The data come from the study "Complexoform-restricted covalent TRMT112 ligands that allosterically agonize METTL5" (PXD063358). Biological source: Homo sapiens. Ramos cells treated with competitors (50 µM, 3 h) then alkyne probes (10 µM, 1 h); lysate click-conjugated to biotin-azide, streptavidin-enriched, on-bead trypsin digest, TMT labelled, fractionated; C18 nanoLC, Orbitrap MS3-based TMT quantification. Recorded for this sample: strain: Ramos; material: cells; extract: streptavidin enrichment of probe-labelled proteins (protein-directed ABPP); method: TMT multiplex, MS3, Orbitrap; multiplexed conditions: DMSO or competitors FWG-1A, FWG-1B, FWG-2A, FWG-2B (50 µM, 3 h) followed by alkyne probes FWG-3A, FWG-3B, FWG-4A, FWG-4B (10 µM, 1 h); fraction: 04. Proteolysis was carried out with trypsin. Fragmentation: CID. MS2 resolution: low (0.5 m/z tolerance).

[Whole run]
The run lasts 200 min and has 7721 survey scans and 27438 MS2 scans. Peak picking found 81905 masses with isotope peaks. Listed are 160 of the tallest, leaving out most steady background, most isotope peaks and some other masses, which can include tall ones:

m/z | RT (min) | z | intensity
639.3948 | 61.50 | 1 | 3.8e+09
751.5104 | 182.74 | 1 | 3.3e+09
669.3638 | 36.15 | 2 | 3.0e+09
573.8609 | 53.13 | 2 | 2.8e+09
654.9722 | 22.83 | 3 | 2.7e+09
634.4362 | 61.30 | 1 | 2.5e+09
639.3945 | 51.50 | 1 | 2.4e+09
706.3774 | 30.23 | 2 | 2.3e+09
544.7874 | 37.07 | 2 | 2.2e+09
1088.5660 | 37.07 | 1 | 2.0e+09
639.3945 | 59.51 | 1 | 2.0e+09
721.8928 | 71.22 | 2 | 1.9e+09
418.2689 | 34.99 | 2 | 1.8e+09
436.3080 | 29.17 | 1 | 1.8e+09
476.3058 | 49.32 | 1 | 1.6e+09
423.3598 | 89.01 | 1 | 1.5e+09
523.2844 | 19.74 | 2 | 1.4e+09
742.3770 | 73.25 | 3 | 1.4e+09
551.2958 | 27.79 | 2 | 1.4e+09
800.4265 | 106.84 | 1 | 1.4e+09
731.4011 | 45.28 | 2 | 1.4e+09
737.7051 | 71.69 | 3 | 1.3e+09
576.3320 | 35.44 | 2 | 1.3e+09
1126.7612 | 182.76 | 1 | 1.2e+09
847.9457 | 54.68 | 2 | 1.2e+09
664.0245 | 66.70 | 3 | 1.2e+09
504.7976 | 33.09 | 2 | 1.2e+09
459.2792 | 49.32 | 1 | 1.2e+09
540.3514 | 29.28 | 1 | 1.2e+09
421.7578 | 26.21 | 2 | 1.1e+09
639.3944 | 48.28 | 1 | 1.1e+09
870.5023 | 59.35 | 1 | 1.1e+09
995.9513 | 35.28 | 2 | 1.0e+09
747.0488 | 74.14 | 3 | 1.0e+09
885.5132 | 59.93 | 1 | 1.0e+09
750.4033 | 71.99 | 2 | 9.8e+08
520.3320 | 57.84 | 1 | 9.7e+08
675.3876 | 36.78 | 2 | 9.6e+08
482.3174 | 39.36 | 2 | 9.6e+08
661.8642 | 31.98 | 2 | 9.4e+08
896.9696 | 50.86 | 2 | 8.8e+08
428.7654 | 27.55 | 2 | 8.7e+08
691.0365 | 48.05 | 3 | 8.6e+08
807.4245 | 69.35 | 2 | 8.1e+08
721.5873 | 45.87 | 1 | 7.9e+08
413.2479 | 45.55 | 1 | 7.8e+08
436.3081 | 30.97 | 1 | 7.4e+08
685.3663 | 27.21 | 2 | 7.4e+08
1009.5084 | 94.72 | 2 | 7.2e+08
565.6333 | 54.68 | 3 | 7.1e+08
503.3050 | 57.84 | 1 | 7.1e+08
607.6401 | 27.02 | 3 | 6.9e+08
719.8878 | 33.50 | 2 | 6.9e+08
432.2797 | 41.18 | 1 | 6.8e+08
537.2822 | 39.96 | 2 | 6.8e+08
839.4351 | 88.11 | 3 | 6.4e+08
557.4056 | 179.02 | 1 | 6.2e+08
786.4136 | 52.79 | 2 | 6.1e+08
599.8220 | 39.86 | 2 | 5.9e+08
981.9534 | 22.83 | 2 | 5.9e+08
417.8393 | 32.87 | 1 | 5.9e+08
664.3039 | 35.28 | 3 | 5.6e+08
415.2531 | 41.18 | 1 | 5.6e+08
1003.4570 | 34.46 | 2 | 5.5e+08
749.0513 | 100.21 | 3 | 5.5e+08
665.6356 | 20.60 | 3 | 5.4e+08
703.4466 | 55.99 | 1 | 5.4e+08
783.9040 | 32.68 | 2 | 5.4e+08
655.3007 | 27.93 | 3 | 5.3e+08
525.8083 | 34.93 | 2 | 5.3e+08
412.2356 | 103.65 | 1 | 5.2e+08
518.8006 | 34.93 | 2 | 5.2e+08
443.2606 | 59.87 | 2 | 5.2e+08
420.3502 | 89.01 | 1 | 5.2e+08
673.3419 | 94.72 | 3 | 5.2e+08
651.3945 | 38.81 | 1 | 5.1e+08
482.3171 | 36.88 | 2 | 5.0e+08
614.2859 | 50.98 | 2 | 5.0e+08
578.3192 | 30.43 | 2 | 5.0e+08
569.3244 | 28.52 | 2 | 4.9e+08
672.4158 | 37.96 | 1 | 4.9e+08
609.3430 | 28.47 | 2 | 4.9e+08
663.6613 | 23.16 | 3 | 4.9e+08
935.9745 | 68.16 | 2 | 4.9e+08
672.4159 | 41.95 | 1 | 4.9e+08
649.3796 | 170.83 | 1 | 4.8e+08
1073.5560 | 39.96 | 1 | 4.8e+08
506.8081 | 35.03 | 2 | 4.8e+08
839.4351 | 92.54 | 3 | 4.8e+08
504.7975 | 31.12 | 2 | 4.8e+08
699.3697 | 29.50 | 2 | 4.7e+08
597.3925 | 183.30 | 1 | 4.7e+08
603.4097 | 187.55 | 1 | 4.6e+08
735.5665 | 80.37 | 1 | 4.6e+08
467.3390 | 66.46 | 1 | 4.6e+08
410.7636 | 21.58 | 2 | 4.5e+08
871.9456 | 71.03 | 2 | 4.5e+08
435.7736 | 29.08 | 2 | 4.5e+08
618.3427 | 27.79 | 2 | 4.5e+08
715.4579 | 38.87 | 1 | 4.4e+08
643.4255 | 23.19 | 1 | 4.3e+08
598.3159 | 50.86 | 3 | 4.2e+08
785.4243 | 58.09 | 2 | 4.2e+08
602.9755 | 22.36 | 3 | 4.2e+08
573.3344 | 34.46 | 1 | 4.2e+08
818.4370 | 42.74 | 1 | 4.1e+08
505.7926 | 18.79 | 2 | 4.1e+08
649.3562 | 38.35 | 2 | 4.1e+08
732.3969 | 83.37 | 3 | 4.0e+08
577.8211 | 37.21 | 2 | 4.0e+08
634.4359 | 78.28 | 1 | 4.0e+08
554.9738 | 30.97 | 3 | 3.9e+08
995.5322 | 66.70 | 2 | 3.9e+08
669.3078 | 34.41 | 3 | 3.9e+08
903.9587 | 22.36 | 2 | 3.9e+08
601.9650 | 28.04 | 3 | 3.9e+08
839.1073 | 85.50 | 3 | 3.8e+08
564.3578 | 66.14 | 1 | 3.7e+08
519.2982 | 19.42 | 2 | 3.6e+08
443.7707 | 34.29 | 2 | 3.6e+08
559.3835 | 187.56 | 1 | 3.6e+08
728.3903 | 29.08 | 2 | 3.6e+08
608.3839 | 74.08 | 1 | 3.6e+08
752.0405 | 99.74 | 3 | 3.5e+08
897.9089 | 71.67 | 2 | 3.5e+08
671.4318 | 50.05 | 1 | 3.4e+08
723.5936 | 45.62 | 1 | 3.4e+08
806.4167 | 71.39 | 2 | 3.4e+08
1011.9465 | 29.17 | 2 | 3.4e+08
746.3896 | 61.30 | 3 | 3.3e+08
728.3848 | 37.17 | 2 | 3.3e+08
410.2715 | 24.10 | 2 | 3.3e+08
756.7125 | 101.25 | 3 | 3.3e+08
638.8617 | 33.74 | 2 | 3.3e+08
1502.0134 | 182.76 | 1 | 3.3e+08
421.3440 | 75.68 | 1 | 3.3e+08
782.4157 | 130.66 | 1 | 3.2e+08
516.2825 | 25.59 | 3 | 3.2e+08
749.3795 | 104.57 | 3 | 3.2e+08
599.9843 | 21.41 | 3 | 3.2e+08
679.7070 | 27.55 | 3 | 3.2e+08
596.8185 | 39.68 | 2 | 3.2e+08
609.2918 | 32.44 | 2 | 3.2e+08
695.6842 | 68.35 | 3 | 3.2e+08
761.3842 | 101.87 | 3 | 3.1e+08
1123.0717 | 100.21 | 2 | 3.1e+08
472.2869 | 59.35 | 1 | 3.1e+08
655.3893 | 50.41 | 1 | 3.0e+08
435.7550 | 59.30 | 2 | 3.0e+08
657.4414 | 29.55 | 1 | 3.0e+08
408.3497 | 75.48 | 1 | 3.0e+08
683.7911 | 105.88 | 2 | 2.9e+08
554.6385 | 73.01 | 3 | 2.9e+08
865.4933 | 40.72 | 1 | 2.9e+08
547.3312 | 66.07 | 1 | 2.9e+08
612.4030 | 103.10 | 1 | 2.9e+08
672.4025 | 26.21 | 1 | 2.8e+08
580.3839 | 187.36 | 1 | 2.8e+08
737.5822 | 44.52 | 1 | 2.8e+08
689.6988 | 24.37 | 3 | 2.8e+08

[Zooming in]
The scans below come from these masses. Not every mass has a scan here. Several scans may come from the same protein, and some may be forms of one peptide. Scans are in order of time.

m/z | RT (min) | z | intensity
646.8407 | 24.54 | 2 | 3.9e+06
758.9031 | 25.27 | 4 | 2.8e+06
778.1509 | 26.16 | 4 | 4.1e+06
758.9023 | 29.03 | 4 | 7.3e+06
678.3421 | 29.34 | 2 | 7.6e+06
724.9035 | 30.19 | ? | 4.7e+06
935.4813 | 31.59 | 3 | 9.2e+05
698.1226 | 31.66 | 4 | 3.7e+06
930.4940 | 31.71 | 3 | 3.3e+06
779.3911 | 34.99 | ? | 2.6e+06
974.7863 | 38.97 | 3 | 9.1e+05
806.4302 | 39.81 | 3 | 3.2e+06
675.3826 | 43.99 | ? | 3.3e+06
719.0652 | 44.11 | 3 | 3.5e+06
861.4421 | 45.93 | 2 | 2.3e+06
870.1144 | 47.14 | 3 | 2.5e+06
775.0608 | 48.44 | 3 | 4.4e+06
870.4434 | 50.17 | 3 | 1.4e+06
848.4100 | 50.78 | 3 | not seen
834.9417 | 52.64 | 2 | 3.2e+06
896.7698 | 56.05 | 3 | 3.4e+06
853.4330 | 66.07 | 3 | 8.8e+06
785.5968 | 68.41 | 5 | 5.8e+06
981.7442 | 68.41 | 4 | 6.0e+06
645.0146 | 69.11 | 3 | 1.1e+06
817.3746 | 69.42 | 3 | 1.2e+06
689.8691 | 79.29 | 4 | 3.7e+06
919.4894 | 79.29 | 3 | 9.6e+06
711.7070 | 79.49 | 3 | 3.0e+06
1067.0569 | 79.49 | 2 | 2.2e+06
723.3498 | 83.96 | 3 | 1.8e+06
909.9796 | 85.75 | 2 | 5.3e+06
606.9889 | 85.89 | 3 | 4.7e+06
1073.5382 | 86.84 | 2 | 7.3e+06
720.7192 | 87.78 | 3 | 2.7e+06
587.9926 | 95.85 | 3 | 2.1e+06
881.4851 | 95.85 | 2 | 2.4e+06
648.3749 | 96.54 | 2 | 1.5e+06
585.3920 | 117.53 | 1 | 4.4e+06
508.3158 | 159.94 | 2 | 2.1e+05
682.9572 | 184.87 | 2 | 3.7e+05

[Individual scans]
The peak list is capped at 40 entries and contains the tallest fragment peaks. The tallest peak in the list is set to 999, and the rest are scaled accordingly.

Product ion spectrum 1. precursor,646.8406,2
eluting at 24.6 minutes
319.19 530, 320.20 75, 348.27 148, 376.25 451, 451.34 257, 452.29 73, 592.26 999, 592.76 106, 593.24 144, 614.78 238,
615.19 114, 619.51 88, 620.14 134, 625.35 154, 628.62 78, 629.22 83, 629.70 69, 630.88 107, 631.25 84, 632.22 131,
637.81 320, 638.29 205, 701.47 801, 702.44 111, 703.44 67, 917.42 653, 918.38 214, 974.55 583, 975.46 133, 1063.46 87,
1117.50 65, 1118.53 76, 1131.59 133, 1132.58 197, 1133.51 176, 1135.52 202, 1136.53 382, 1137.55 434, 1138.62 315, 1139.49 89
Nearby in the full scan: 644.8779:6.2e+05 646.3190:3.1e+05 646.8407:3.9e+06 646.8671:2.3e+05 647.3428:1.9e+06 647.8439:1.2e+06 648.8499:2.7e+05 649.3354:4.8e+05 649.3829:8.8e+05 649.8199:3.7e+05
Match: [TMTpro]-APLDASDSGR, high, 90%
Source protein: Bromodomain adjacent to zinc finger domain protein 1A (BAZ1A, Q9NRL2)
Annotated peaks:
y3	319.19
a1	348.27
b1	376.25
y6	592.26
parent-H2O^2	637.81
b4	701.47
b4 M+1	702.44
y9	917.42
y9 M+1	918.38
b7	974.55
b7 M+1	975.46
b9	1118.53

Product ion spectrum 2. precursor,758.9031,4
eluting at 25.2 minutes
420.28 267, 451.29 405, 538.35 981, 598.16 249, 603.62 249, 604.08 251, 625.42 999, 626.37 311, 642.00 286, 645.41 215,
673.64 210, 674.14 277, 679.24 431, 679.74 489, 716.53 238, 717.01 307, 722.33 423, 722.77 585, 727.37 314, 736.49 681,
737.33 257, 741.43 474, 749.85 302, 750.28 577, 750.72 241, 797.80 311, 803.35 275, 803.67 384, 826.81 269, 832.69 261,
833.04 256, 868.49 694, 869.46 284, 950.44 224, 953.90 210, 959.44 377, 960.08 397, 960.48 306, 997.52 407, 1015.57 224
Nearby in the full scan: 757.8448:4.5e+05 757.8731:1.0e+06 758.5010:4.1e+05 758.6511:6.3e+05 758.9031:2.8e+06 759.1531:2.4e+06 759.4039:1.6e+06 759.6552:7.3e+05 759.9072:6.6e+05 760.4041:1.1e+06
Match: DK[TMTpro]QQAEENEK[TMTpro]NLEDQSSK[TMTpro], high, 85%
Source protein: Raftlin (RFTN1, Q14699)
Annotated peaks:
y1	451.29
y2	538.35
y3	625.42
y3 M+1	626.37
b11^3	642.00
b15^3	803.67
b16^3	832.69
y5	868.49
y5 M+1	869.46
y11^2	950.44
y6	997.52

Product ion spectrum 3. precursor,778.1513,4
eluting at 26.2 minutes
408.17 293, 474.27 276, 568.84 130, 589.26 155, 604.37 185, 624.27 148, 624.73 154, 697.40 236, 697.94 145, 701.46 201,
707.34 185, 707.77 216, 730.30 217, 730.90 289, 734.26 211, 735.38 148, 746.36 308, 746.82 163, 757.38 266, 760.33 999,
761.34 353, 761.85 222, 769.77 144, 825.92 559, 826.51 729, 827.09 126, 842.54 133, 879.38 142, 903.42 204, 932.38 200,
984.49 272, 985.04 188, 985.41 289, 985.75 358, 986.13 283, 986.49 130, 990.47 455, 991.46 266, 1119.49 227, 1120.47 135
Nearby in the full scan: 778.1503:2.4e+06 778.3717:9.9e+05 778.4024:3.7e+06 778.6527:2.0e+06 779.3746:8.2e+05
Match: SK[TMTpro]GPSAAGEQEPDK[TMTpro]ESGASVDEVAR, moderate, 80%
Source protein: Methionine aminopeptidase 2 (METAP2, P50579), if the peptide is right
Annotated peaks:
y4	474.27
y5	589.26
y7-H2O	757.38
y19^3	760.33
y9	903.42
y10	990.47
y10 M+1	991.46
y11	1119.49
y11 M+1	1120.47

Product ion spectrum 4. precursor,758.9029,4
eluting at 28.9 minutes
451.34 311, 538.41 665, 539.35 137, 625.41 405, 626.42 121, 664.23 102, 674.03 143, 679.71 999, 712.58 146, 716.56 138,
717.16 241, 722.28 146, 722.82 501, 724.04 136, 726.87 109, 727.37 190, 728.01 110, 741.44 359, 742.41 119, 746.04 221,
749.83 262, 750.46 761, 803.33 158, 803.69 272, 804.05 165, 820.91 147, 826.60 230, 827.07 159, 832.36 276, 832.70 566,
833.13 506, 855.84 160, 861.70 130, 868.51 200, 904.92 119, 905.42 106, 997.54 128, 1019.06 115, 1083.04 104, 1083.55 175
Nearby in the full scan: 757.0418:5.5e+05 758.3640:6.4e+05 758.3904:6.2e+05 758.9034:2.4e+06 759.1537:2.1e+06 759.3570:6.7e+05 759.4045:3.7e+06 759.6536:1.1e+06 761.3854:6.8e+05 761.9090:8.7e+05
The same precursor as scan 2, but 4 min later. Recurring here: scan 2's b16^3, y1, y2, y3, y5 and y6.
Match: DK[TMTpro]QQAEENEK[TMTpro]NLEDQSSK[TMTpro], high, 90%
Source protein: Raftlin (RFTN1, Q14699)
Annotated peaks:
y1	451.34
y2	538.41
y2 M+1	539.35
y3	625.41
y3 M+1	626.42
b12^3	679.71
b13^3	722.82
b16^3	832.70
y5	868.51
b10^2	904.92
y6	997.54
b13^2	1083.55

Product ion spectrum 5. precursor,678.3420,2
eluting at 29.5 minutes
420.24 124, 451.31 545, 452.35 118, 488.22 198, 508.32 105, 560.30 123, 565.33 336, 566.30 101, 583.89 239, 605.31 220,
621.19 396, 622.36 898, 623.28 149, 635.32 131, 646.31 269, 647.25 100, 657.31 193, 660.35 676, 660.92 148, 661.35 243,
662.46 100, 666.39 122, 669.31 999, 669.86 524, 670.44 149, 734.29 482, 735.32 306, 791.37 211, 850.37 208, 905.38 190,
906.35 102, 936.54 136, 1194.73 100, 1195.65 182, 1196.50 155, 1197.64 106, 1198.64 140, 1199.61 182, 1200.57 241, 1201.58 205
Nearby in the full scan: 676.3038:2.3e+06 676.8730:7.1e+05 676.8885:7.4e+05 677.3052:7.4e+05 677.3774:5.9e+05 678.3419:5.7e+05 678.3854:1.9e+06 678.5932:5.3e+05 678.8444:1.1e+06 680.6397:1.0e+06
Match: [Acetyl]-M[Oxidation]QSTDLGNK[TMTpro], very high, 99%
Source protein: TBC1 domain family member 31 (TBC1D31, Q96DN5)
Annotated peaks:
y1	451.31
y1 M+1	452.35
b4-H2O	488.22
y2	565.33
y2 M+1	566.30
y8^2	583.89
y3-NH3	605.31
b5	621.19
y3	622.36
y3 M+1	623.28
parent-H2O^2	669.31
b6	734.29
b7	791.37
y5	850.37
b8	905.38
b8 M+1	906.35

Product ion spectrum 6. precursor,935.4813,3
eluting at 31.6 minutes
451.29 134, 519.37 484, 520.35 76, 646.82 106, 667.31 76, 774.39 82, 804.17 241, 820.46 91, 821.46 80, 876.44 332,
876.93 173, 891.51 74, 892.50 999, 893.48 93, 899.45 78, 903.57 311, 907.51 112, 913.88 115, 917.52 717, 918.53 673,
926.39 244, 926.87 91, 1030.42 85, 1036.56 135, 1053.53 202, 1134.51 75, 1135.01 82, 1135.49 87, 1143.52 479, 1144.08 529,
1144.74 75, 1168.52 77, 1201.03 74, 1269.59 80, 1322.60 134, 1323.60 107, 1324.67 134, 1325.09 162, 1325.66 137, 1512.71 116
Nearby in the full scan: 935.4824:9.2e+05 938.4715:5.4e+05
Match: [TMTpro]-VDPEK[TMTpro]DNETDQGSNSEK[TMTpro], very high, 99%
Source protein: AT-rich interactive domain-containing protein 5B (ARID5B, Q14865)
Annotated peaks:
y1	451.29
b2	519.37
b2 M+1	520.35
b6^2	646.82
y3	667.31
b10^2	876.44
y6-H2O	907.51
y13^2	1030.42
y7-NH3	1036.56
y7	1053.53
y15-H2O^2	1134.51
y15^2	1143.52
y16^2	1201.03
y9	1269.59
y11	1512.71

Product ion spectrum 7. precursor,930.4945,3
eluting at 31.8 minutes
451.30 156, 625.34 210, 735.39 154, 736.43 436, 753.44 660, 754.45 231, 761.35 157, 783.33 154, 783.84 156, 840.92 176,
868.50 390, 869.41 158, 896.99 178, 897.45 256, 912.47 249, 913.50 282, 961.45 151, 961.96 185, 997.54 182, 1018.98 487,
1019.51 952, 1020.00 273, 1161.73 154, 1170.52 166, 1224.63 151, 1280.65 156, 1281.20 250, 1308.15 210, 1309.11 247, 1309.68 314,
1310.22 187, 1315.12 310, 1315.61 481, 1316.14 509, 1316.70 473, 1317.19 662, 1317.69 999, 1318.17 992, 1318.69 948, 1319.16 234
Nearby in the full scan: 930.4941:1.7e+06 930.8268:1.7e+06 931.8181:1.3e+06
Against scan 4, the neutral mass is about 243.12 Da lighter. The peaks in common include scan 4's y1, y3, y5 and y6. Shifted by that mass, divided by the ion's charge: scan 4's b10^2 to 783.84 (b8^2 here), b13^2 to 961.96 (b11^2 here).
Match: [TMTpro]-QQAEENEK[TMTpro]NLEDQSSK[TMTpro], very high, 99%
Source protein: Raftlin (RFTN1, Q14699)
Annotated peaks:
y1	451.30
y3	625.34
y4-H2O	735.39
y4	753.44
y4 M+1	754.45
b4	761.35
b8^2	783.84
b9^2	840.92
y5	868.50
y5 M+1	869.41
b10^2	897.45
b11^2	961.96
y6	997.54
b12^2	1019.51
y8	1224.63

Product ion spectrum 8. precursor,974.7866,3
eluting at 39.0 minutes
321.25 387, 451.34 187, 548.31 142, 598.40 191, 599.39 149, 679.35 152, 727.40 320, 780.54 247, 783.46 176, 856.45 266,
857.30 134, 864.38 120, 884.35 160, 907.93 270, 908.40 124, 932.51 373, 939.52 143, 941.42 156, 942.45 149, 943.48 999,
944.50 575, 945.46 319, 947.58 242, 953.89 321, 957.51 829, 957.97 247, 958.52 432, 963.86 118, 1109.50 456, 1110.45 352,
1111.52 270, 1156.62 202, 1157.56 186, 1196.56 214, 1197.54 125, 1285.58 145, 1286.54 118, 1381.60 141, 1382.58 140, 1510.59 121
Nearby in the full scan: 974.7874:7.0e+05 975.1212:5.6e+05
Match: [TMTpro]-AGDMGNC[Carbamidomethyl]VSGQQQEGGVSEEM[Oxidation]K[TMTpro], very high, 99%
Source protein: Raftlin (RFTN1, Q14699)
Annotated peaks:
y1	451.34
b3	548.31
y2	598.40
b4	679.35
y3	727.40
y4	856.45
y4 M+1	857.30
y13^2	864.38
b14^2	884.35
y5	943.48
y5 M+1	944.50
b8	1109.50
b8 M+1	1110.45
y8	1156.62
y8 M+1	1157.56
b9	1196.56
b9 M+1	1197.54
y9	1285.58
y9 M+1	1286.54
b11	1381.60
b11 M+1	1382.58

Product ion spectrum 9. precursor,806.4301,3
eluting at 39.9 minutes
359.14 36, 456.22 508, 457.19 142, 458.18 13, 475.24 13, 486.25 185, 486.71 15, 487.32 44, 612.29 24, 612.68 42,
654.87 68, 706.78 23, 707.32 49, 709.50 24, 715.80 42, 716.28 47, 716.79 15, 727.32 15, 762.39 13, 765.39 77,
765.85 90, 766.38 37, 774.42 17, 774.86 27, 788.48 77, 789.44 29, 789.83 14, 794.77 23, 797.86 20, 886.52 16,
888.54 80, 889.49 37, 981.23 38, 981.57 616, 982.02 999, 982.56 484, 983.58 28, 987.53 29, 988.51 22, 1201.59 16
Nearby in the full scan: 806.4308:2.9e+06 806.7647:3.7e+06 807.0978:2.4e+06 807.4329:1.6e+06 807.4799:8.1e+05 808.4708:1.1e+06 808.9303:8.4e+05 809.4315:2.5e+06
Match: [TMTpro]-AVHGVEETSSEVK[TMTpro]PPNE, high, 90%
Source protein: UPF0461 protein C5orf24 (C5orf24, Q7Z6I8)
Annotated peaks:
y3	359.14
y4	456.22
y4 M+1	457.19
b3	612.29
b11^2	715.80
b12^2	765.85
y5	888.54
y5 M+1	889.49
b13^2	982.02
y6	987.53
y6 M+1	988.51

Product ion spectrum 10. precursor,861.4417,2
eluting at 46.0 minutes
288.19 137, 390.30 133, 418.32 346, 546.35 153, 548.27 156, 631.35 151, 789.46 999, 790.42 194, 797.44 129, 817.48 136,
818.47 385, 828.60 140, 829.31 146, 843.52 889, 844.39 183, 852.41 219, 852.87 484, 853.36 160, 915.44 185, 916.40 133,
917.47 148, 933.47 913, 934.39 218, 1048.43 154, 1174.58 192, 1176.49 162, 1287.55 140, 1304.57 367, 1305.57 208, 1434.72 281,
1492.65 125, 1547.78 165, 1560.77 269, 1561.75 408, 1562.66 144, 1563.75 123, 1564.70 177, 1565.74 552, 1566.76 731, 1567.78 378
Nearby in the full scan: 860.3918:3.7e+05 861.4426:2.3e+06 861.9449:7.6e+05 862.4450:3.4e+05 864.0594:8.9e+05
Match: [TMTpro]-LQQDQQEMELR, very high, 99%
Source protein: TBC1 domain family member 31 (TBC1D31, Q96DN5)
Annotated peaks:
y2	288.19
a1	390.30
b1	418.32
b2	546.35
y4	548.27
b4	789.46
b4 M+1	790.42
parent-H2O^2	852.87
y7-H2O	915.44
b5	917.47
y7	933.47
y7 M+1	934.39
y8	1048.43
b7	1174.58
y9	1176.49
y10-NH3 or b8-H2O	1287.55
y10	1304.57
b9	1434.72
b10	1547.78

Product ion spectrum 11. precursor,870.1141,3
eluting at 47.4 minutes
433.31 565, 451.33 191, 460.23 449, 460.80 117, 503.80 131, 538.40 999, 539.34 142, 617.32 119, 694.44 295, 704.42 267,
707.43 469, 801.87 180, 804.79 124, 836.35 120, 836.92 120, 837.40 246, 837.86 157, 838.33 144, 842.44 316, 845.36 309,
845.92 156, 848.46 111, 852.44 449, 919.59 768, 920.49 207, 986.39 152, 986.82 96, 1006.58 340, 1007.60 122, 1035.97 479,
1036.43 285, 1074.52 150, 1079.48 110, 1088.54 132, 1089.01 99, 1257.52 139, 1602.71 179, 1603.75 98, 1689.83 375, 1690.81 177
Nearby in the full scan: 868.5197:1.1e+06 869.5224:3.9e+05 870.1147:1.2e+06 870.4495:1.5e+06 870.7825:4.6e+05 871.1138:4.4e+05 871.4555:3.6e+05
Match: [TMTpro]-QPSSPSGEGDGGELSPQGVSK[TMTpro], very high, 99%
Source protein: Raftlin (RFTN1, Q14699)
Annotated peaks:
b1	433.31
y1	451.33
y6^2	460.23
y7^2	503.80
y2	538.40
y2 M+1	539.34
b3	617.32
y4	694.44
b4	704.42
b14^2	801.87
b15-H2O^2	836.35
b15^2	845.36
y6	919.59
y6 M+1	920.49
b18^2	986.39
y7	1006.58
y7 M+1	1007.60
b19^2	1035.97
b8	1074.52
b20^2 or y20-H2O^2	1079.48
y20^2	1088.54
b14	1602.71
b14 M+1	1603.75
b15	1689.83
b15 M+1	1690.81

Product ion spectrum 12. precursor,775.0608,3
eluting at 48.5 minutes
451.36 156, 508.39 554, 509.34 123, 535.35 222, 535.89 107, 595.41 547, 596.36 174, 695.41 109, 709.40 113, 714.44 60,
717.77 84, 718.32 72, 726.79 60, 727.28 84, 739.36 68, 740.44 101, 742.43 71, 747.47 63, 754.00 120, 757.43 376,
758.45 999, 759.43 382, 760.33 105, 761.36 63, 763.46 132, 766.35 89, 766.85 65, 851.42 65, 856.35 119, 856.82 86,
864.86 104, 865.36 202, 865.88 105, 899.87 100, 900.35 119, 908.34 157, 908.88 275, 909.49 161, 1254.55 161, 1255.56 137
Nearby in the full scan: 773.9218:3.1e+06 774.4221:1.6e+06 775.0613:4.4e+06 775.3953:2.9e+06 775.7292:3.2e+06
Match: THSVNGITEEADPTIYSGK[TMTpro], very high, 99%
Source protein: Cold shock domain-containing protein E1 (CSDE1, O75534)
Annotated peaks:
y1	451.36
y2	508.39
y2 M+1	509.34
y3	595.41
b7	709.40
b14^2	727.28
y4-H2O	740.44
y11^2	757.43
y4	758.45
y4 M+1	759.43
b16^2	865.36
b17^2	908.88
b12	1254.55
b12 M+1	1255.56

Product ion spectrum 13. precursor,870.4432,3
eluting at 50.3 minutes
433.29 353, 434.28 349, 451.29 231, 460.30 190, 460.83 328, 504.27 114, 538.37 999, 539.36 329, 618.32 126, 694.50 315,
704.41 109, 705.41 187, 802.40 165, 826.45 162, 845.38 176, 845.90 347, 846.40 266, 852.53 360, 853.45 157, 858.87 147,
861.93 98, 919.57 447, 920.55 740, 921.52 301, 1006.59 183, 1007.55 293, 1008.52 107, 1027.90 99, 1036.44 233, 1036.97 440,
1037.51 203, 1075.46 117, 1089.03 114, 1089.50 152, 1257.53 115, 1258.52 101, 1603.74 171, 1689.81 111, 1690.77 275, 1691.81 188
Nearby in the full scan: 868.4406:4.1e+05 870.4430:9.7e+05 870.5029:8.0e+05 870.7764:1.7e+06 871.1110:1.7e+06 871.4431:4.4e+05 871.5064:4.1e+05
Against scan 11, the neutral mass is about 0.99 Da heavier. Recurring here: that scan's y1, y2, y4, y6, y6^2, y7, y7^2 and y20^2.
Match: [TMTpro]-Q[Deamidated]PSSPSGEGDGGELSPQGVSK[TMTpro], moderate, 65%; or [TMTpro]-QPSSPSGEGDGGELSPQ[Deamidated]GVSK[TMTpro], very low, 5%
Localization is not certain.
Source protein: Raftlin (RFTN1, Q14699), if the peptide is right
Annotated peaks (first sequence):
y1-H2O	433.29
y1	451.29
y6^2	460.30
y7^2	504.27
y2	538.37
y2 M+1	539.36
b3	618.32
y4	694.50
b4	705.41
b5 or b14^2	802.40
b15^2	845.90
y6	919.57
y7	1006.59
b19^2	1036.97
b8	1075.46
y20^2	1089.03
b14	1603.74
b15	1690.77
b15 M+1	1691.81

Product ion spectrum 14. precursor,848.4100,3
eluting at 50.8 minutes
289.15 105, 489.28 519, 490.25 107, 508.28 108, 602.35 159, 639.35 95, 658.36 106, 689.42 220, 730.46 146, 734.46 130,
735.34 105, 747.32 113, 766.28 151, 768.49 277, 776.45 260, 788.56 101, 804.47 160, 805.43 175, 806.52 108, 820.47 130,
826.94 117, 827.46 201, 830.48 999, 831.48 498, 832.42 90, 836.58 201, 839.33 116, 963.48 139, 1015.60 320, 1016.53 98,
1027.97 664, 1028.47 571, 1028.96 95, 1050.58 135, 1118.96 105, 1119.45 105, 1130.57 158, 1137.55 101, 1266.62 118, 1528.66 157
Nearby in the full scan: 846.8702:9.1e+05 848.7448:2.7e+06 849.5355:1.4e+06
Match: [TMTpro]-TSQLNDSSEM[Oxidation]DPSTQISLNR, very high, 99%
Source protein: TBC1 domain family member 31 (TBC1D31, Q96DN5)
Annotated peaks:
y2	289.15
y4	489.28
y4 M+1	490.25
y9^2	508.28
y5	602.35
y11^2	639.35
y6	730.46
b4	734.46
y13^2	747.32
b12-H2O^2	804.47
a5	820.47
b5-H2O	830.48
y7	831.48
y7 M+1	832.42
b6	963.48
y9	1015.60
y9 M+1	1016.53
b16^2	1027.97
b7	1050.58
b18-H2O^2	1118.96
y10	1130.57
b8	1137.55
b9	1266.62
b11	1528.66

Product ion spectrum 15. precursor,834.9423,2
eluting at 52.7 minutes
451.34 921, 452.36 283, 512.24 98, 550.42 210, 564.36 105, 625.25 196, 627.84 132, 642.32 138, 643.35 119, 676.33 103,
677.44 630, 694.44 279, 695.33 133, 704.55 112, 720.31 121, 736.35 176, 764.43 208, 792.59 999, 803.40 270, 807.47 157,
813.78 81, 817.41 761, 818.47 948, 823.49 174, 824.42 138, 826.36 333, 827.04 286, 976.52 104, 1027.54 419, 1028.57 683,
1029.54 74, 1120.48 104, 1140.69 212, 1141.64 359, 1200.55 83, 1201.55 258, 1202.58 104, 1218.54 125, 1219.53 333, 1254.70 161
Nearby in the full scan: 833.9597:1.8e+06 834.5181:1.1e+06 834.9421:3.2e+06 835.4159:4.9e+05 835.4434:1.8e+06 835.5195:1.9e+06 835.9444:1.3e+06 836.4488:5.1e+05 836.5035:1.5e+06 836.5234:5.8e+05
Match: SDNVLLGM[Oxidation]EGSVK[TMTpro], very high, 99%
Source protein: Serine/threonine-protein kinase PAK 2 (PAK2, Q13177)
Annotated peaks:
y1	451.34
y1 M+1	452.36
b5-NH3	512.24
y2	550.42
b6-NH3	625.25
y9^2	627.84
b6	642.32
y4	694.44
y4 M+1	695.33
y5	823.49
parent-H2O^2	826.36
y7	1027.54
y8	1140.69
b12-H2O	1200.55
b12-NH3	1201.55
b12-NH3 M+1	1202.58
b12	1218.54

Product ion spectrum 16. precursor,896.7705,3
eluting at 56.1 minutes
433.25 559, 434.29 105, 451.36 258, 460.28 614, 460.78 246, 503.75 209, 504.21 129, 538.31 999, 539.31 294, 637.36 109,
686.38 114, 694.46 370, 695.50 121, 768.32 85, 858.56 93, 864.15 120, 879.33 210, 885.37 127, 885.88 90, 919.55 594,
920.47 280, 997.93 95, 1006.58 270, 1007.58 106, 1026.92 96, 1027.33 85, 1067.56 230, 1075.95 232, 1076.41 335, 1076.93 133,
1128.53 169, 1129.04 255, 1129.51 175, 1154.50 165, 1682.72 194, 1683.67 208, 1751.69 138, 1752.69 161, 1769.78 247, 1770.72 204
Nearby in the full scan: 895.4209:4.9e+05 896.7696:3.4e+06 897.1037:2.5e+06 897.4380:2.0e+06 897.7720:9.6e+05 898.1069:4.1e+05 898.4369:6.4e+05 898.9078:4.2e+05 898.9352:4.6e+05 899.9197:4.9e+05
Against scan 11, the neutral mass is about 79.97 Da heavier. Recurring here: scan 11's b1, y1, y2, y4, y6, y6^2, y7 and y7^2. Shifted by that mass, divided by the ion's charge: scan 11's b8 to 1154.50, b14 to 1682.72, b15 to 1769.78, b19^2 to 1076.41, y20^2 to 1128.53.
Match: [TMTpro]-QPSS[Phospho]PSGEGDGGELSPQGVSK[TMTpro], moderate, 65%; or [TMTpro]-QPS[Phospho]SPSGEGDGGELSPQGVSK[TMTpro], very low, 15%; or [TMTpro]-QPSSPS[Phospho]GEGDGGELSPQGVSK[TMTpro], very low, 10%
Localization is not certain.
Source protein: Raftlin (RFTN1, Q14699)
Annotated peaks (first sequence):
b1	433.25
y1	451.36
y6^2	460.28
y7^2	503.75
y2	538.31
y2 M+1	539.31
y3	637.36
b4-H3PO4	686.38
y4	694.46
y4 M+1	695.50
y13^2	768.32
parent-H3PO4^3	864.15
b15^2	885.88
y6	919.55
y6 M+1	920.47
b17^2	997.93
y7	1006.58
y7 M+1	1007.58
b18^2 or b19-H3PO4^2	1026.92
b19^2	1076.41
y20^2	1128.53
b8	1154.50
b14	1682.72
b14 M+1	1683.67
b15-H2O	1751.69
b15-H2O M+1	1752.69
b15	1769.78
b15 M+1	1770.72

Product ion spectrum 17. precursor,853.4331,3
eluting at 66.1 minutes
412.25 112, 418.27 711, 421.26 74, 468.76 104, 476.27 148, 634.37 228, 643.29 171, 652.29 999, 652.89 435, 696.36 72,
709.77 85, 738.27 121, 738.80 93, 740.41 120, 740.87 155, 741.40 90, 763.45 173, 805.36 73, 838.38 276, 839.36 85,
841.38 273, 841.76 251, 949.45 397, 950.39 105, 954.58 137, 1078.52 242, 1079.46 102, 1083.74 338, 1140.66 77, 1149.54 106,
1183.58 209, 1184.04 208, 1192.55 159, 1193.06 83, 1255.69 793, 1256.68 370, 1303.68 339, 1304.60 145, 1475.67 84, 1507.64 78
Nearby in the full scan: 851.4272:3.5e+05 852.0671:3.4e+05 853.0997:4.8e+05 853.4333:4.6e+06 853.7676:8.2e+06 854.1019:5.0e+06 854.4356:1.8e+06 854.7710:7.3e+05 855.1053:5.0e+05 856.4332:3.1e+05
Match: [TMTpro]-LPPQTLEGDPGAEGEEGTTTVR, very high, 99%
Source protein: 7SK snRNA methylphosphate capping enzyme (MEPCE, Q7L2J0)
Annotated peaks:
b1	418.27
b5^2	421.26
y4	476.27
y6	634.37
y13-H2O^2	643.29
y13^2	652.29
b11-H2O^2	696.36
y14^2	709.77
y15^2	738.27
b4	740.41
b12^2	740.87
y7	763.45
b13^2	805.36
b5	841.38
y9	949.45
y9 M+1	950.39
b6	954.58
y10	1078.52
y10 M+1	1079.46
b7 or b19-H2O^2	1083.74
b8	1140.66
y11	1149.54
b21-H2O^2	1183.58
b21^2	1192.55
b9	1255.69
b9 M+1	1256.68
y13	1303.68
y13 M+1	1304.60
y15	1475.67

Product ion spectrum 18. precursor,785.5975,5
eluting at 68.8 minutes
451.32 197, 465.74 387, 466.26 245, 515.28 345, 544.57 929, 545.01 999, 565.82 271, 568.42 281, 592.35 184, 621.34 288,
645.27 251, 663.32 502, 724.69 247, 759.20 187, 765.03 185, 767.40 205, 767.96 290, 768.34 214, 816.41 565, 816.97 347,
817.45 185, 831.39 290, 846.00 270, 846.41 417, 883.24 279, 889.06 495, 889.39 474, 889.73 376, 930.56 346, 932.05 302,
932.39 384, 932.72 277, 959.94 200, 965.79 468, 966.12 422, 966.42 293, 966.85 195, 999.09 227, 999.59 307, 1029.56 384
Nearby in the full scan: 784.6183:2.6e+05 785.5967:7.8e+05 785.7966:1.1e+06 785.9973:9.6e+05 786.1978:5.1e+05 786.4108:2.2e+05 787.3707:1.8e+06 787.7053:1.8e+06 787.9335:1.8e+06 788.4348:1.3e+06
Match: [TMTpro]-GTEAPAVVTEEEDDDEETAPPVIAPRPDHTK[TMTpro], high, 90%
Source protein: Serine/threonine-protein kinase PAK 2 (PAK2, Q13177)
Annotated peaks:
y1	451.32
b3	592.35
b4-H2O or y15^3	645.27
b4	663.32
y18^3	765.03
y11^2	767.96
b6	831.39
y20^3	846.41
y21^3	889.39
b7	930.56
b15^2	932.05
y23^3	965.79
y24^3	999.09
b8	1029.56

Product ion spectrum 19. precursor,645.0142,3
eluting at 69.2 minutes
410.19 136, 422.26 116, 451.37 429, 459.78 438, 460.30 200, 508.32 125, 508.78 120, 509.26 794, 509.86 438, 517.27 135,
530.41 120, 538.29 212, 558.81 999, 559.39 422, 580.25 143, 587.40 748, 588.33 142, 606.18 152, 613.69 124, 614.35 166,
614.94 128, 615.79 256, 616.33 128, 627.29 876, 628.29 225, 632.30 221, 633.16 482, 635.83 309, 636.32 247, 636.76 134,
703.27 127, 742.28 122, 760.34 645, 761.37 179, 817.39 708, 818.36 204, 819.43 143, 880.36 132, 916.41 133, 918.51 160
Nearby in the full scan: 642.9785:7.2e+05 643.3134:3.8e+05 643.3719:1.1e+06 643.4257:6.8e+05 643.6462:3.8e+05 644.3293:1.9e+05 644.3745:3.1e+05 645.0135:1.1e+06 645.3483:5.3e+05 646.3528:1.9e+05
Match: [TMTpro]-AENSLVVVGGADDNLR, very high, 99%
Source protein: KAT8 regulatory NSL complex subunit 3 (KANSL3, Q9P2N6)
Annotated peaks:
y10^2	508.32
y4	517.27
b8^2	558.81
b9^2	587.40
y12^2 or y5-H2O	614.35
b10^2	615.79
y5	632.30
y6	703.27
y7	760.34
y7 M+1	761.37
y8	817.39
y8 M+1	818.36
y9	916.41
b6	918.51

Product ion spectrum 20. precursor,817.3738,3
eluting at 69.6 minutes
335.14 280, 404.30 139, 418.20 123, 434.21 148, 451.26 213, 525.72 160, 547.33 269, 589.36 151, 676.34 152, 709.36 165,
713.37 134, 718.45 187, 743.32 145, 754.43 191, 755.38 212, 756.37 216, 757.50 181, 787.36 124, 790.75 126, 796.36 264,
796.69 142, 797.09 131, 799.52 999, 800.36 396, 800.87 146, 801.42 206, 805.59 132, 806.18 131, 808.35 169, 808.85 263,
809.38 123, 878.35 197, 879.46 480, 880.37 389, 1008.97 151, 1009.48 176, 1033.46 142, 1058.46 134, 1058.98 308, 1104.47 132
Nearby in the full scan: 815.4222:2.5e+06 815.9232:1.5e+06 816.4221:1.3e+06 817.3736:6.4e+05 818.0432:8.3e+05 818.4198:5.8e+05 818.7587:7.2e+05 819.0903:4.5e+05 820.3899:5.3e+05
Match: [TMTpro]-VSFASTDEQDAM[Oxidation]DGELVC[Carbamidomethyl]R, high, 90%
Source protein: Exportin-7 (XPO7, Q9UIA9)
Annotated peaks:
y2	335.14
b1	404.30
y3	434.21
y4	547.33
y5	676.34
b4	709.36
b5	796.36
b16^2	1008.97
b17^2	1058.98

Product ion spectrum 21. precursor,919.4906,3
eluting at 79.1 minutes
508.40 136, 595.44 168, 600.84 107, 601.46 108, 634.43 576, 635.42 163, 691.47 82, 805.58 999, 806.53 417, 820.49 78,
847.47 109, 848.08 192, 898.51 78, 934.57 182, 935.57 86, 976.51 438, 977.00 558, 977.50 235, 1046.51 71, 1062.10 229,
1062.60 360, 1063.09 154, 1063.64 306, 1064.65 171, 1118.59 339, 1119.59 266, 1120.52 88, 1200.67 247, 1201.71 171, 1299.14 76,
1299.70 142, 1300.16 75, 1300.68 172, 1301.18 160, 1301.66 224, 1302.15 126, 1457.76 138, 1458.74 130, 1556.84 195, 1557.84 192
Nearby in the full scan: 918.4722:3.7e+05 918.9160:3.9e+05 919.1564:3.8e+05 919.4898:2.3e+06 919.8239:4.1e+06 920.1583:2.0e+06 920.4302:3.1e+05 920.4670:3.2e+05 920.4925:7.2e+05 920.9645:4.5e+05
Match: [TMTpro]-TLDGPESNPLEVHEEPLSGK[TMTpro], very high, 99%
Source protein: Raftlin (RFTN1, Q14699)
Annotated peaks:
y2	508.40
y3	595.44
y8^2	600.84
b3	634.43
b3 M+1	635.42
b4	691.47
y5	805.58
y5 M+1	806.53
b13^2	847.47
y6	934.57
y6 M+1	935.57
b15^2	976.51
y7-NH3	1046.51
y17^2	1062.10
y7	1063.64
y7 M+1	1064.65
b8	1118.59
y8	1200.67
y8 M+1	1201.71
y9	1299.70
b11	1457.76
b11 M+1	1458.74
b12	1556.84
b12 M+1	1557.84

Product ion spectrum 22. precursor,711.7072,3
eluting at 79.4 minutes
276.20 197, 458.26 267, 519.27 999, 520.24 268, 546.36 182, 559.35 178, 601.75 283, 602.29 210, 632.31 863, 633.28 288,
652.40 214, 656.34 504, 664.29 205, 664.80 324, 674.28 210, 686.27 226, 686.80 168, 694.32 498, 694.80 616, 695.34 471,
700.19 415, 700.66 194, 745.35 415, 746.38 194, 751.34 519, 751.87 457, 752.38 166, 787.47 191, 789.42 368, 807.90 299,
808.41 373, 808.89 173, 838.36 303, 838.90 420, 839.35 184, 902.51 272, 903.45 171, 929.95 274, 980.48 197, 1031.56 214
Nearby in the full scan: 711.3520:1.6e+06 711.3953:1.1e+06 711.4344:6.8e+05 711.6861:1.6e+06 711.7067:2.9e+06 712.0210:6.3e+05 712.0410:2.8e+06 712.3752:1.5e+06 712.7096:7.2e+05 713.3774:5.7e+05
Match: [TMTpro]-QINELENGGEILNETR, very high, 99%
Source protein: Glutamyl-tRNA(Gln) amidotransferase subunit B, mitochondrial (GATB, O75879)
Annotated peaks:
y2	276.20
y4	519.27
y4 M+1	520.24
b2	546.36
b8^2	601.75
y5	632.31
y5 M+1	633.28
b10^2	694.80
y6	745.35
y6 M+1	746.38
b11^2	751.34
b4	789.42
b12^2	808.41
b5	902.51
b5 M+1	903.45
b14^2	929.95
b15^2	980.48
b6	1031.56

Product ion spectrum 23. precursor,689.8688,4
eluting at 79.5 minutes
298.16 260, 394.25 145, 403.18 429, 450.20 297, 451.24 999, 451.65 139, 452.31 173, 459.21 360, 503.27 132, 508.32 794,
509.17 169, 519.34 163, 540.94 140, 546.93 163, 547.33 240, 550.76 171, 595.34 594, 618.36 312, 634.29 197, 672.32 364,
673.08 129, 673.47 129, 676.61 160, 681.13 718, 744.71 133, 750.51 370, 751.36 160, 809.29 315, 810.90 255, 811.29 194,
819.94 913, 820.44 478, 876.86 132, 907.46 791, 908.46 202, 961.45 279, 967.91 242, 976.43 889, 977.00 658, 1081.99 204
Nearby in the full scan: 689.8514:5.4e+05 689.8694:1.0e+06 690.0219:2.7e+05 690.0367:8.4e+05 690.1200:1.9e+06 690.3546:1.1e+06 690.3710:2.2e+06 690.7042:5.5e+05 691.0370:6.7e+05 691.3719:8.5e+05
Same neutral mass as scan 21, at another charge and at about the same time. Recurring here: scan 21's b3, b15^2, y2 and y3.
Match: [TMTpro]-TLDGPESNPLEVHEEPLSGK[TMTpro], high, 90%
Source protein: Raftlin (RFTN1, Q14699)
Annotated peaks:
y3^2	298.16
y5^2	403.18
y1	451.24
y2	508.32
y2 M+1	509.17
b2	519.34
y12^3	546.93
y3	595.34
b3	634.29
y12-H2O^2	810.90
y12^2	819.94
y13^2	876.86
b15^2	976.43
b17^2	1081.99

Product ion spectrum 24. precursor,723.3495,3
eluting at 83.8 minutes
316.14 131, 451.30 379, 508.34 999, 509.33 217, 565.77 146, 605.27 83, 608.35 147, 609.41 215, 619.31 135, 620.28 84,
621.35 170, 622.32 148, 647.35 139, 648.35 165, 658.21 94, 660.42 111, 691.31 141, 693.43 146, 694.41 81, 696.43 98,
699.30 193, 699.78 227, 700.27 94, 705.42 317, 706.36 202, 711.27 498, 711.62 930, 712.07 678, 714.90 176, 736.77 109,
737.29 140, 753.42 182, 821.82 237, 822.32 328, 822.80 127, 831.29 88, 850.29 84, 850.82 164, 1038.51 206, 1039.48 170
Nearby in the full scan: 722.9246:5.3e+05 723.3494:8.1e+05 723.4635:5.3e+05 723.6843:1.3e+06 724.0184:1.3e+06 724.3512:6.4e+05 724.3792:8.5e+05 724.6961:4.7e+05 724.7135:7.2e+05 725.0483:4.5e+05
Match: M[Oxidation]EEGEVYAIETFGSTGK[TMTpro], very high, 99%
Source protein: Methionine aminopeptidase 2 (METAP2, P50579)
Annotated peaks:
y1	451.30
y2	508.34
y2 M+1	509.33
y8^2	565.77
y3	609.41
y10^2	658.21
b6	691.31
y4	696.43
b12-H2O^2	699.30
b13^2	737.29
y5	753.42
b15-H2O^2	821.82
b9	1038.51
b9 M+1	1039.48

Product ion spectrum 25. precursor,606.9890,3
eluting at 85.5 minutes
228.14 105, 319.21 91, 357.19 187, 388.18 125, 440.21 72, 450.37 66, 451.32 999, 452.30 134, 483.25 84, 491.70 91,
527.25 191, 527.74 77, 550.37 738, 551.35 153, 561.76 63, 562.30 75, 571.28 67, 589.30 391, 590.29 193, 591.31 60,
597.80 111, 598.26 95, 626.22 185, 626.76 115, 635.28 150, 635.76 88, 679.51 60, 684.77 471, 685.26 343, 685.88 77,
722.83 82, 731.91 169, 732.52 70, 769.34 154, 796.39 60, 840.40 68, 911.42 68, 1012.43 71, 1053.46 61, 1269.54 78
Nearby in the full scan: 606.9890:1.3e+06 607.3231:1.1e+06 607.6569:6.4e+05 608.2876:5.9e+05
Match: NLEPEWAAAASEVK[TMTpro], very high, 99%
Source protein: Protein disulfide-isomerase A6 (PDIA6, Q15084)
Annotated peaks:
b2	228.14
b3	357.19
y1	451.32
y1 M+1	452.30
b9^2	491.70
b10^2	527.25
y2	550.37
y2 M+1	551.35
b11-H2O^2	561.76
b12-H2O^2	626.22
b12^2	635.28
y3	679.51
b13^2	684.77
y11-H2O^2	722.83
y11^2	731.91
b6	769.34
y12^2	796.39
b7	840.40
b8	911.42
b10	1053.46
b12	1269.54

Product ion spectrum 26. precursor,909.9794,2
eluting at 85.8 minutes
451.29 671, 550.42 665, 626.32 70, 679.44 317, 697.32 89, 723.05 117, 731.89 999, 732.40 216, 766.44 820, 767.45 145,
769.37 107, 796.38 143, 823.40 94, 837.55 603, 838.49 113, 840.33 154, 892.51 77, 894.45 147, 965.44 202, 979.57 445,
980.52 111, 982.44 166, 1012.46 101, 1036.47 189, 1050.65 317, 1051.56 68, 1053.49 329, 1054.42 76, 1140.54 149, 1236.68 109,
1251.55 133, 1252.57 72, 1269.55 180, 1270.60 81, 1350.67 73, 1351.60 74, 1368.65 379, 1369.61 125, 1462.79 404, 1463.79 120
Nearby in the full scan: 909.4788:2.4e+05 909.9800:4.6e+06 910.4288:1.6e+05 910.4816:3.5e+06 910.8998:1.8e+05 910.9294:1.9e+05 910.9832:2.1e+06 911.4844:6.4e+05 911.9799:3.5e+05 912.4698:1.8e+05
The same neutral mass as scan 25, in a different charge state and at about the same time. Shared peaks include that scan's b7, b10, b12, y1, y2, y3, y11^2 and y12^2.
Match: NLEPEWAAAASEVK[TMTpro], very high, 99%
Source protein: Protein disulfide-isomerase A6 (PDIA6, Q15084)
Annotated peaks:
y1	451.29
y2	550.42
y3	679.44
y11-H2O^2	723.05
y11^2	731.89
y4	766.44
y4 M+1	767.45
b6	769.37
y12^2	796.38
b7-NH3	823.40
y5	837.55
y5 M+1	838.49
b7	840.33
b8-NH3	894.45
b9-NH3	965.44
y7	979.57
y7 M+1	980.52
b9	982.44
b10-NH3	1036.47
y8	1050.65
y8 M+1	1051.56
b10	1053.49
b10 M+1	1054.42
b11	1140.54
y9	1236.68
b12-H2O	1251.55
b12	1269.55
b12 M+1	1270.60
b13-H2O	1350.67
b13-NH3	1351.60
b13	1368.65
b13 M+1	1369.61
y11	1462.79
y11 M+1	1463.79

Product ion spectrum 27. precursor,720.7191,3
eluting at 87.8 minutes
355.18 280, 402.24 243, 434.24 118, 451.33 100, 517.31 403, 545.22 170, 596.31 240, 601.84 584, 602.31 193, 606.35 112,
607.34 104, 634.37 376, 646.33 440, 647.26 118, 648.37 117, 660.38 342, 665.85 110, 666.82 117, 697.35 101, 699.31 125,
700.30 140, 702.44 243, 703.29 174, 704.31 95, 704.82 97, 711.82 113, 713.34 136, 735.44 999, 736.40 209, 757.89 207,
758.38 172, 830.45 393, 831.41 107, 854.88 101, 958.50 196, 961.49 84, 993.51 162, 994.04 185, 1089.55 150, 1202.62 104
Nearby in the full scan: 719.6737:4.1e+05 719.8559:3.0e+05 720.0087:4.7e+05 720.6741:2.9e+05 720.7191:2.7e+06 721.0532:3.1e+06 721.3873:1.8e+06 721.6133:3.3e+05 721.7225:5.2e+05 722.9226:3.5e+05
Match: [TMTpro]-ETVTPEQLQIAEDNLR, very high, 99%
Source protein: Choline transporter-like protein 1 (SLC44A1, Q8WWI5)
Annotated peaks:
y3	402.24
b1	434.24
y4	517.31
b8^2	601.84
a3	606.35
b3	634.37
y5	646.33
y5 M+1	647.26
b9^2	665.85
y6-H2O	699.31
y6-NH3	700.30
y12^2	713.34
b4	735.44
b4 M+1	736.40
b11^2	757.89
y7	830.45
y7 M+1	831.41
y8	958.50
b6	961.49
b15^2	993.51
b7	1089.55
b8	1202.62

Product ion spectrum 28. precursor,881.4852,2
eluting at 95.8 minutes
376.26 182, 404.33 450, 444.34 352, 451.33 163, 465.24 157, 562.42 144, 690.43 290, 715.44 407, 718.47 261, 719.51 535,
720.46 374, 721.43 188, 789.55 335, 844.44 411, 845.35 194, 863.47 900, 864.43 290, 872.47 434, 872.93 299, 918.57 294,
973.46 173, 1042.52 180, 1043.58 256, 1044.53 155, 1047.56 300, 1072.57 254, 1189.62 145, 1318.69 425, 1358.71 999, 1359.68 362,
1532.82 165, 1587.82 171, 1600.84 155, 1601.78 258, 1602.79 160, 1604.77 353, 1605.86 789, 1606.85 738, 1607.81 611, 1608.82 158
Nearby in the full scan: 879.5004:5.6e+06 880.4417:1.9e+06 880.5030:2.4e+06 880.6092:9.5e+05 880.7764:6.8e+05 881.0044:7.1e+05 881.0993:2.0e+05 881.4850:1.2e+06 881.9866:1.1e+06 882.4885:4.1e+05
Match: [TMTpro]-VGTQVEEAAEGVLR, very high, 99%
Source protein: E3 ubiquitin-protein ligase TRIM56 (TRIM56, Q9BRZ2)
Annotated peaks:
a1	376.26
b1	404.33
y4	444.34
b3	562.42
b4	690.43
y7	715.44
b5	789.55
y8	844.44
y8 M+1	845.35
parent-H2O^2	872.47
b6	918.57
y9	973.46
b7	1047.56
y10	1072.57
b9	1189.62
b10	1318.69
y13	1358.71
y13 M+1	1359.68
b13	1587.82

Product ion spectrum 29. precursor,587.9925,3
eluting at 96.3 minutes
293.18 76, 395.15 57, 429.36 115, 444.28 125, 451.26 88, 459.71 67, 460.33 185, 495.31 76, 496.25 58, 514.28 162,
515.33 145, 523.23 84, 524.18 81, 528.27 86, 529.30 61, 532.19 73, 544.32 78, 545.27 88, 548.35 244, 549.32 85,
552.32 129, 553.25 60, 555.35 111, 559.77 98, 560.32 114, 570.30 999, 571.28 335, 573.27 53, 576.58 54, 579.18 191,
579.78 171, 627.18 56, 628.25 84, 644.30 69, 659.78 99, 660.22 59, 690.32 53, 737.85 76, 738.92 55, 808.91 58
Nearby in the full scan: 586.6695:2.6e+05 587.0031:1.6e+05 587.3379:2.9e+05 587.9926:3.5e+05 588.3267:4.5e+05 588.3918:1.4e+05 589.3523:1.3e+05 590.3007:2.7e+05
Match: [TMTpro]-VGTQVEEAAEGVLR, high, 90%
Source protein: E3 ubiquitin-protein ligase TRIM56 (TRIM56, Q9BRZ2)
Annotated peaks:
y4	444.28
b3-H2O	544.32
y5-H2O	555.35
b8^2	559.77
y5	573.27
y6	644.30
b10^2	659.78
b4	690.32
b12^2	737.85

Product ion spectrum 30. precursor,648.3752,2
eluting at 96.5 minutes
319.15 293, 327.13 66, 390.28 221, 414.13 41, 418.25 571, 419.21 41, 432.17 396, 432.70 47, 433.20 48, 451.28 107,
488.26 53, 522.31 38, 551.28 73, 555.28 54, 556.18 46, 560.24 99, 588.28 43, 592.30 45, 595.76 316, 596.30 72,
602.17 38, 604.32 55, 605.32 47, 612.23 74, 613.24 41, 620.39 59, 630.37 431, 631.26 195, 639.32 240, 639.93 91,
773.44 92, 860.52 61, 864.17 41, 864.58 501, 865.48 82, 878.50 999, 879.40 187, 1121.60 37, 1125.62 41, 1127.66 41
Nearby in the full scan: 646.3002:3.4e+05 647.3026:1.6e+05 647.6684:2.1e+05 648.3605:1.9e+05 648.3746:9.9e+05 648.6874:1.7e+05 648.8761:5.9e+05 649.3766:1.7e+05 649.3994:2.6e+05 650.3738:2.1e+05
Match: unidentified

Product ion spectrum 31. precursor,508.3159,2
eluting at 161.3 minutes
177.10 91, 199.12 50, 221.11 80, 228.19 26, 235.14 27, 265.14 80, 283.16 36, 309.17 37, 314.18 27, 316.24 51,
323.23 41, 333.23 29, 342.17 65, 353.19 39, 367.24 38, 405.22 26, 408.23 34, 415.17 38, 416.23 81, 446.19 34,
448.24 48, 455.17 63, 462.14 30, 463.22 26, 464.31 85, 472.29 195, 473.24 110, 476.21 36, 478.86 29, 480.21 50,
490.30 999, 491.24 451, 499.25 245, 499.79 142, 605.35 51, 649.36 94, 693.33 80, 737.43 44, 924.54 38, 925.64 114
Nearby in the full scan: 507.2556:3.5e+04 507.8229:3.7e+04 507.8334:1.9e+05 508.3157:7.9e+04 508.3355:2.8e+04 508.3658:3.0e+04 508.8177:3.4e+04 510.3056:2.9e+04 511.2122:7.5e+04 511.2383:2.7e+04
Match: none found

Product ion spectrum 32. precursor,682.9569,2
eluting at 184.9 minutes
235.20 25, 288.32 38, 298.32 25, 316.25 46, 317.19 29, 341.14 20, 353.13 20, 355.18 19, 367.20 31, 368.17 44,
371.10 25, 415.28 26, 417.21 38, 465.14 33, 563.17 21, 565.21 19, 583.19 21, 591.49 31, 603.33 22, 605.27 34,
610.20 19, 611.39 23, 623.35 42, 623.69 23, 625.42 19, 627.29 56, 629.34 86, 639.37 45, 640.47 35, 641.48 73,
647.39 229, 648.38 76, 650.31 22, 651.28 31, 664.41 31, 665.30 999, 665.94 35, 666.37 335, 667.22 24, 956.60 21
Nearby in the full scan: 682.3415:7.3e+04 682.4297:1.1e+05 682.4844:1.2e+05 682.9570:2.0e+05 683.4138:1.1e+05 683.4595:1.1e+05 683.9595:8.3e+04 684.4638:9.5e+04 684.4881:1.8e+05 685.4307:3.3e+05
Match: not identified

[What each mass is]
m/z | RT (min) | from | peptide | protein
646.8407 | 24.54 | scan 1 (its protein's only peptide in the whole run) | [TMTpro]-APLDASDSGR | BAZ1A (rests on one peptide)
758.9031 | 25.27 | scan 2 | DK[TMTpro]QQAEENEK[TMTpro]NLEDQSSK[TMTpro] | RFTN1
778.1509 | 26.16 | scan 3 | SK[TMTpro]GPSAAGEQEPDK[TMTpro]ESGASVDEVAR (uncertain) | METAP2, if the peptide is right
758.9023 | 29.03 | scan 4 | DK[TMTpro]QQAEENEK[TMTpro]NLEDQSSK[TMTpro] | RFTN1
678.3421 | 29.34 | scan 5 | [Acetyl]-M[Oxidation]QSTDLGNK[TMTpro] | TBC1D31
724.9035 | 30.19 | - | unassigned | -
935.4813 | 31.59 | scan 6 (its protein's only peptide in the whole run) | [TMTpro]-VDPEK[TMTpro]DNETDQGSNSEK[TMTpro] | ARID5B (rests on one peptide)
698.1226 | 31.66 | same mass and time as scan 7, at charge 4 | [TMTpro]-QQAEENEK[TMTpro]NLEDQSSK[TMTpro] | RFTN1
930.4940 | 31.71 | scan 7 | [TMTpro]-QQAEENEK[TMTpro]NLEDQSSK[TMTpro] | RFTN1
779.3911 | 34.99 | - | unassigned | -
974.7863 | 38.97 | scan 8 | [TMTpro]-AGDMGNC[Carbamidomethyl]VSGQQQEGGVSEEM[Oxidation]K[TMTpro] | RFTN1
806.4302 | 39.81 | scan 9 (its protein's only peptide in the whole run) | [TMTpro]-AVHGVEETSSEVK[TMTpro]PPNE | C5orf24 (rests on one peptide)
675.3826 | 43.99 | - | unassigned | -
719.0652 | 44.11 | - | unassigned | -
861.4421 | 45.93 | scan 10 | [TMTpro]-LQQDQQEMELR | TBC1D31
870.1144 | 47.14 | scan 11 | [TMTpro]-QPSSPSGEGDGGELSPQGVSK[TMTpro] | RFTN1
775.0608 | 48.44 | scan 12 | THSVNGITEEADPTIYSGK[TMTpro] | CSDE1
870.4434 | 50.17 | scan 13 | [TMTpro]-Q[Deamidated]PSSPSGEGDGGELSPQGVSK[TMTpro] (uncertain) | RFTN1, if the peptide is right
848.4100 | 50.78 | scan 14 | [TMTpro]-TSQLNDSSEM[Oxidation]DPSTQISLNR | TBC1D31
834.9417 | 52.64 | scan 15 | SDNVLLGM[Oxidation]EGSVK[TMTpro] | PAK2
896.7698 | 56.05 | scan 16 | [TMTpro]-QPSS[Phospho]PSGEGDGGELSPQGVSK[TMTpro] (site uncertain) | RFTN1
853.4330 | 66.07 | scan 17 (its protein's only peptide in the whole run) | [TMTpro]-LPPQTLEGDPGAEGEEGTTTVR | MEPCE (rests on one peptide)
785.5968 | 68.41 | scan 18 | [TMTpro]-GTEAPAVVTEEEDDDEETAPPVIAPRPDHTK[TMTpro] | PAK2
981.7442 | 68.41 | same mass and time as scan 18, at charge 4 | [TMTpro]-GTEAPAVVTEEEDDDEETAPPVIAPRPDHTK[TMTpro] | PAK2
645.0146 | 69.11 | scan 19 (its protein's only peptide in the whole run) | [TMTpro]-AENSLVVVGGADDNLR | KANSL3 (rests on one peptide)
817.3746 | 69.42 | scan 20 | [TMTpro]-VSFASTDEQDAM[Oxidation]DGELVC[Carbamidomethyl]R | XPO7
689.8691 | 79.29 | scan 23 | [TMTpro]-TLDGPESNPLEVHEEPLSGK[TMTpro] | RFTN1
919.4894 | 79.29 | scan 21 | [TMTpro]-TLDGPESNPLEVHEEPLSGK[TMTpro] | RFTN1
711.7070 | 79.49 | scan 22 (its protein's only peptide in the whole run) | [TMTpro]-QINELENGGEILNETR | GATB (rests on one peptide)
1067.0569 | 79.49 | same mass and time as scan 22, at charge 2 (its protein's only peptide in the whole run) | [TMTpro]-QINELENGGEILNETR | GATB (rests on one peptide)
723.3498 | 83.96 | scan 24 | M[Oxidation]EEGEVYAIETFGSTGK[TMTpro] | METAP2
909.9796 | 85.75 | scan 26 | NLEPEWAAAASEVK[TMTpro] | PDIA6
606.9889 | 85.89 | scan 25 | NLEPEWAAAASEVK[TMTpro] | PDIA6
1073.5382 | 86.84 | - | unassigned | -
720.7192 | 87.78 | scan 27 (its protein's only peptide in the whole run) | [TMTpro]-ETVTPEQLQIAEDNLR | SLC44A1 (rests on one peptide)
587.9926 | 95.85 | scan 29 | [TMTpro]-VGTQVEEAAEGVLR | TRIM56
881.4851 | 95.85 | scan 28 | [TMTpro]-VGTQVEEAAEGVLR | TRIM56
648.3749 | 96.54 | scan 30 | unassigned | -
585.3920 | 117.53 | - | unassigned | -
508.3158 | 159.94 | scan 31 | unassigned | -
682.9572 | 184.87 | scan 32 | unassigned | -

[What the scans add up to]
- Scans 2, 4, 7, 8, 11, 16, 21 and 23: 5 peptides of Raftlin (RFTN1, Q14699). These scans cover residues 236-276 and 470-509 of its 578 residues. Scan 13 may belong here too.
- Scans 5, 10 and 14: 3 peptides of TBC1 domain family member 31 (TBC1D31, Q96DN5). These scans cover residues 1-9, 783-793 and 1008-1027 of its 1066 residues.
- Scans 15 and 18: 2 peptides of Serine/threonine-protein kinase PAK 2 (PAK2, Q13177). These scans cover residues 161-191 and 371-383 of its 524 residues.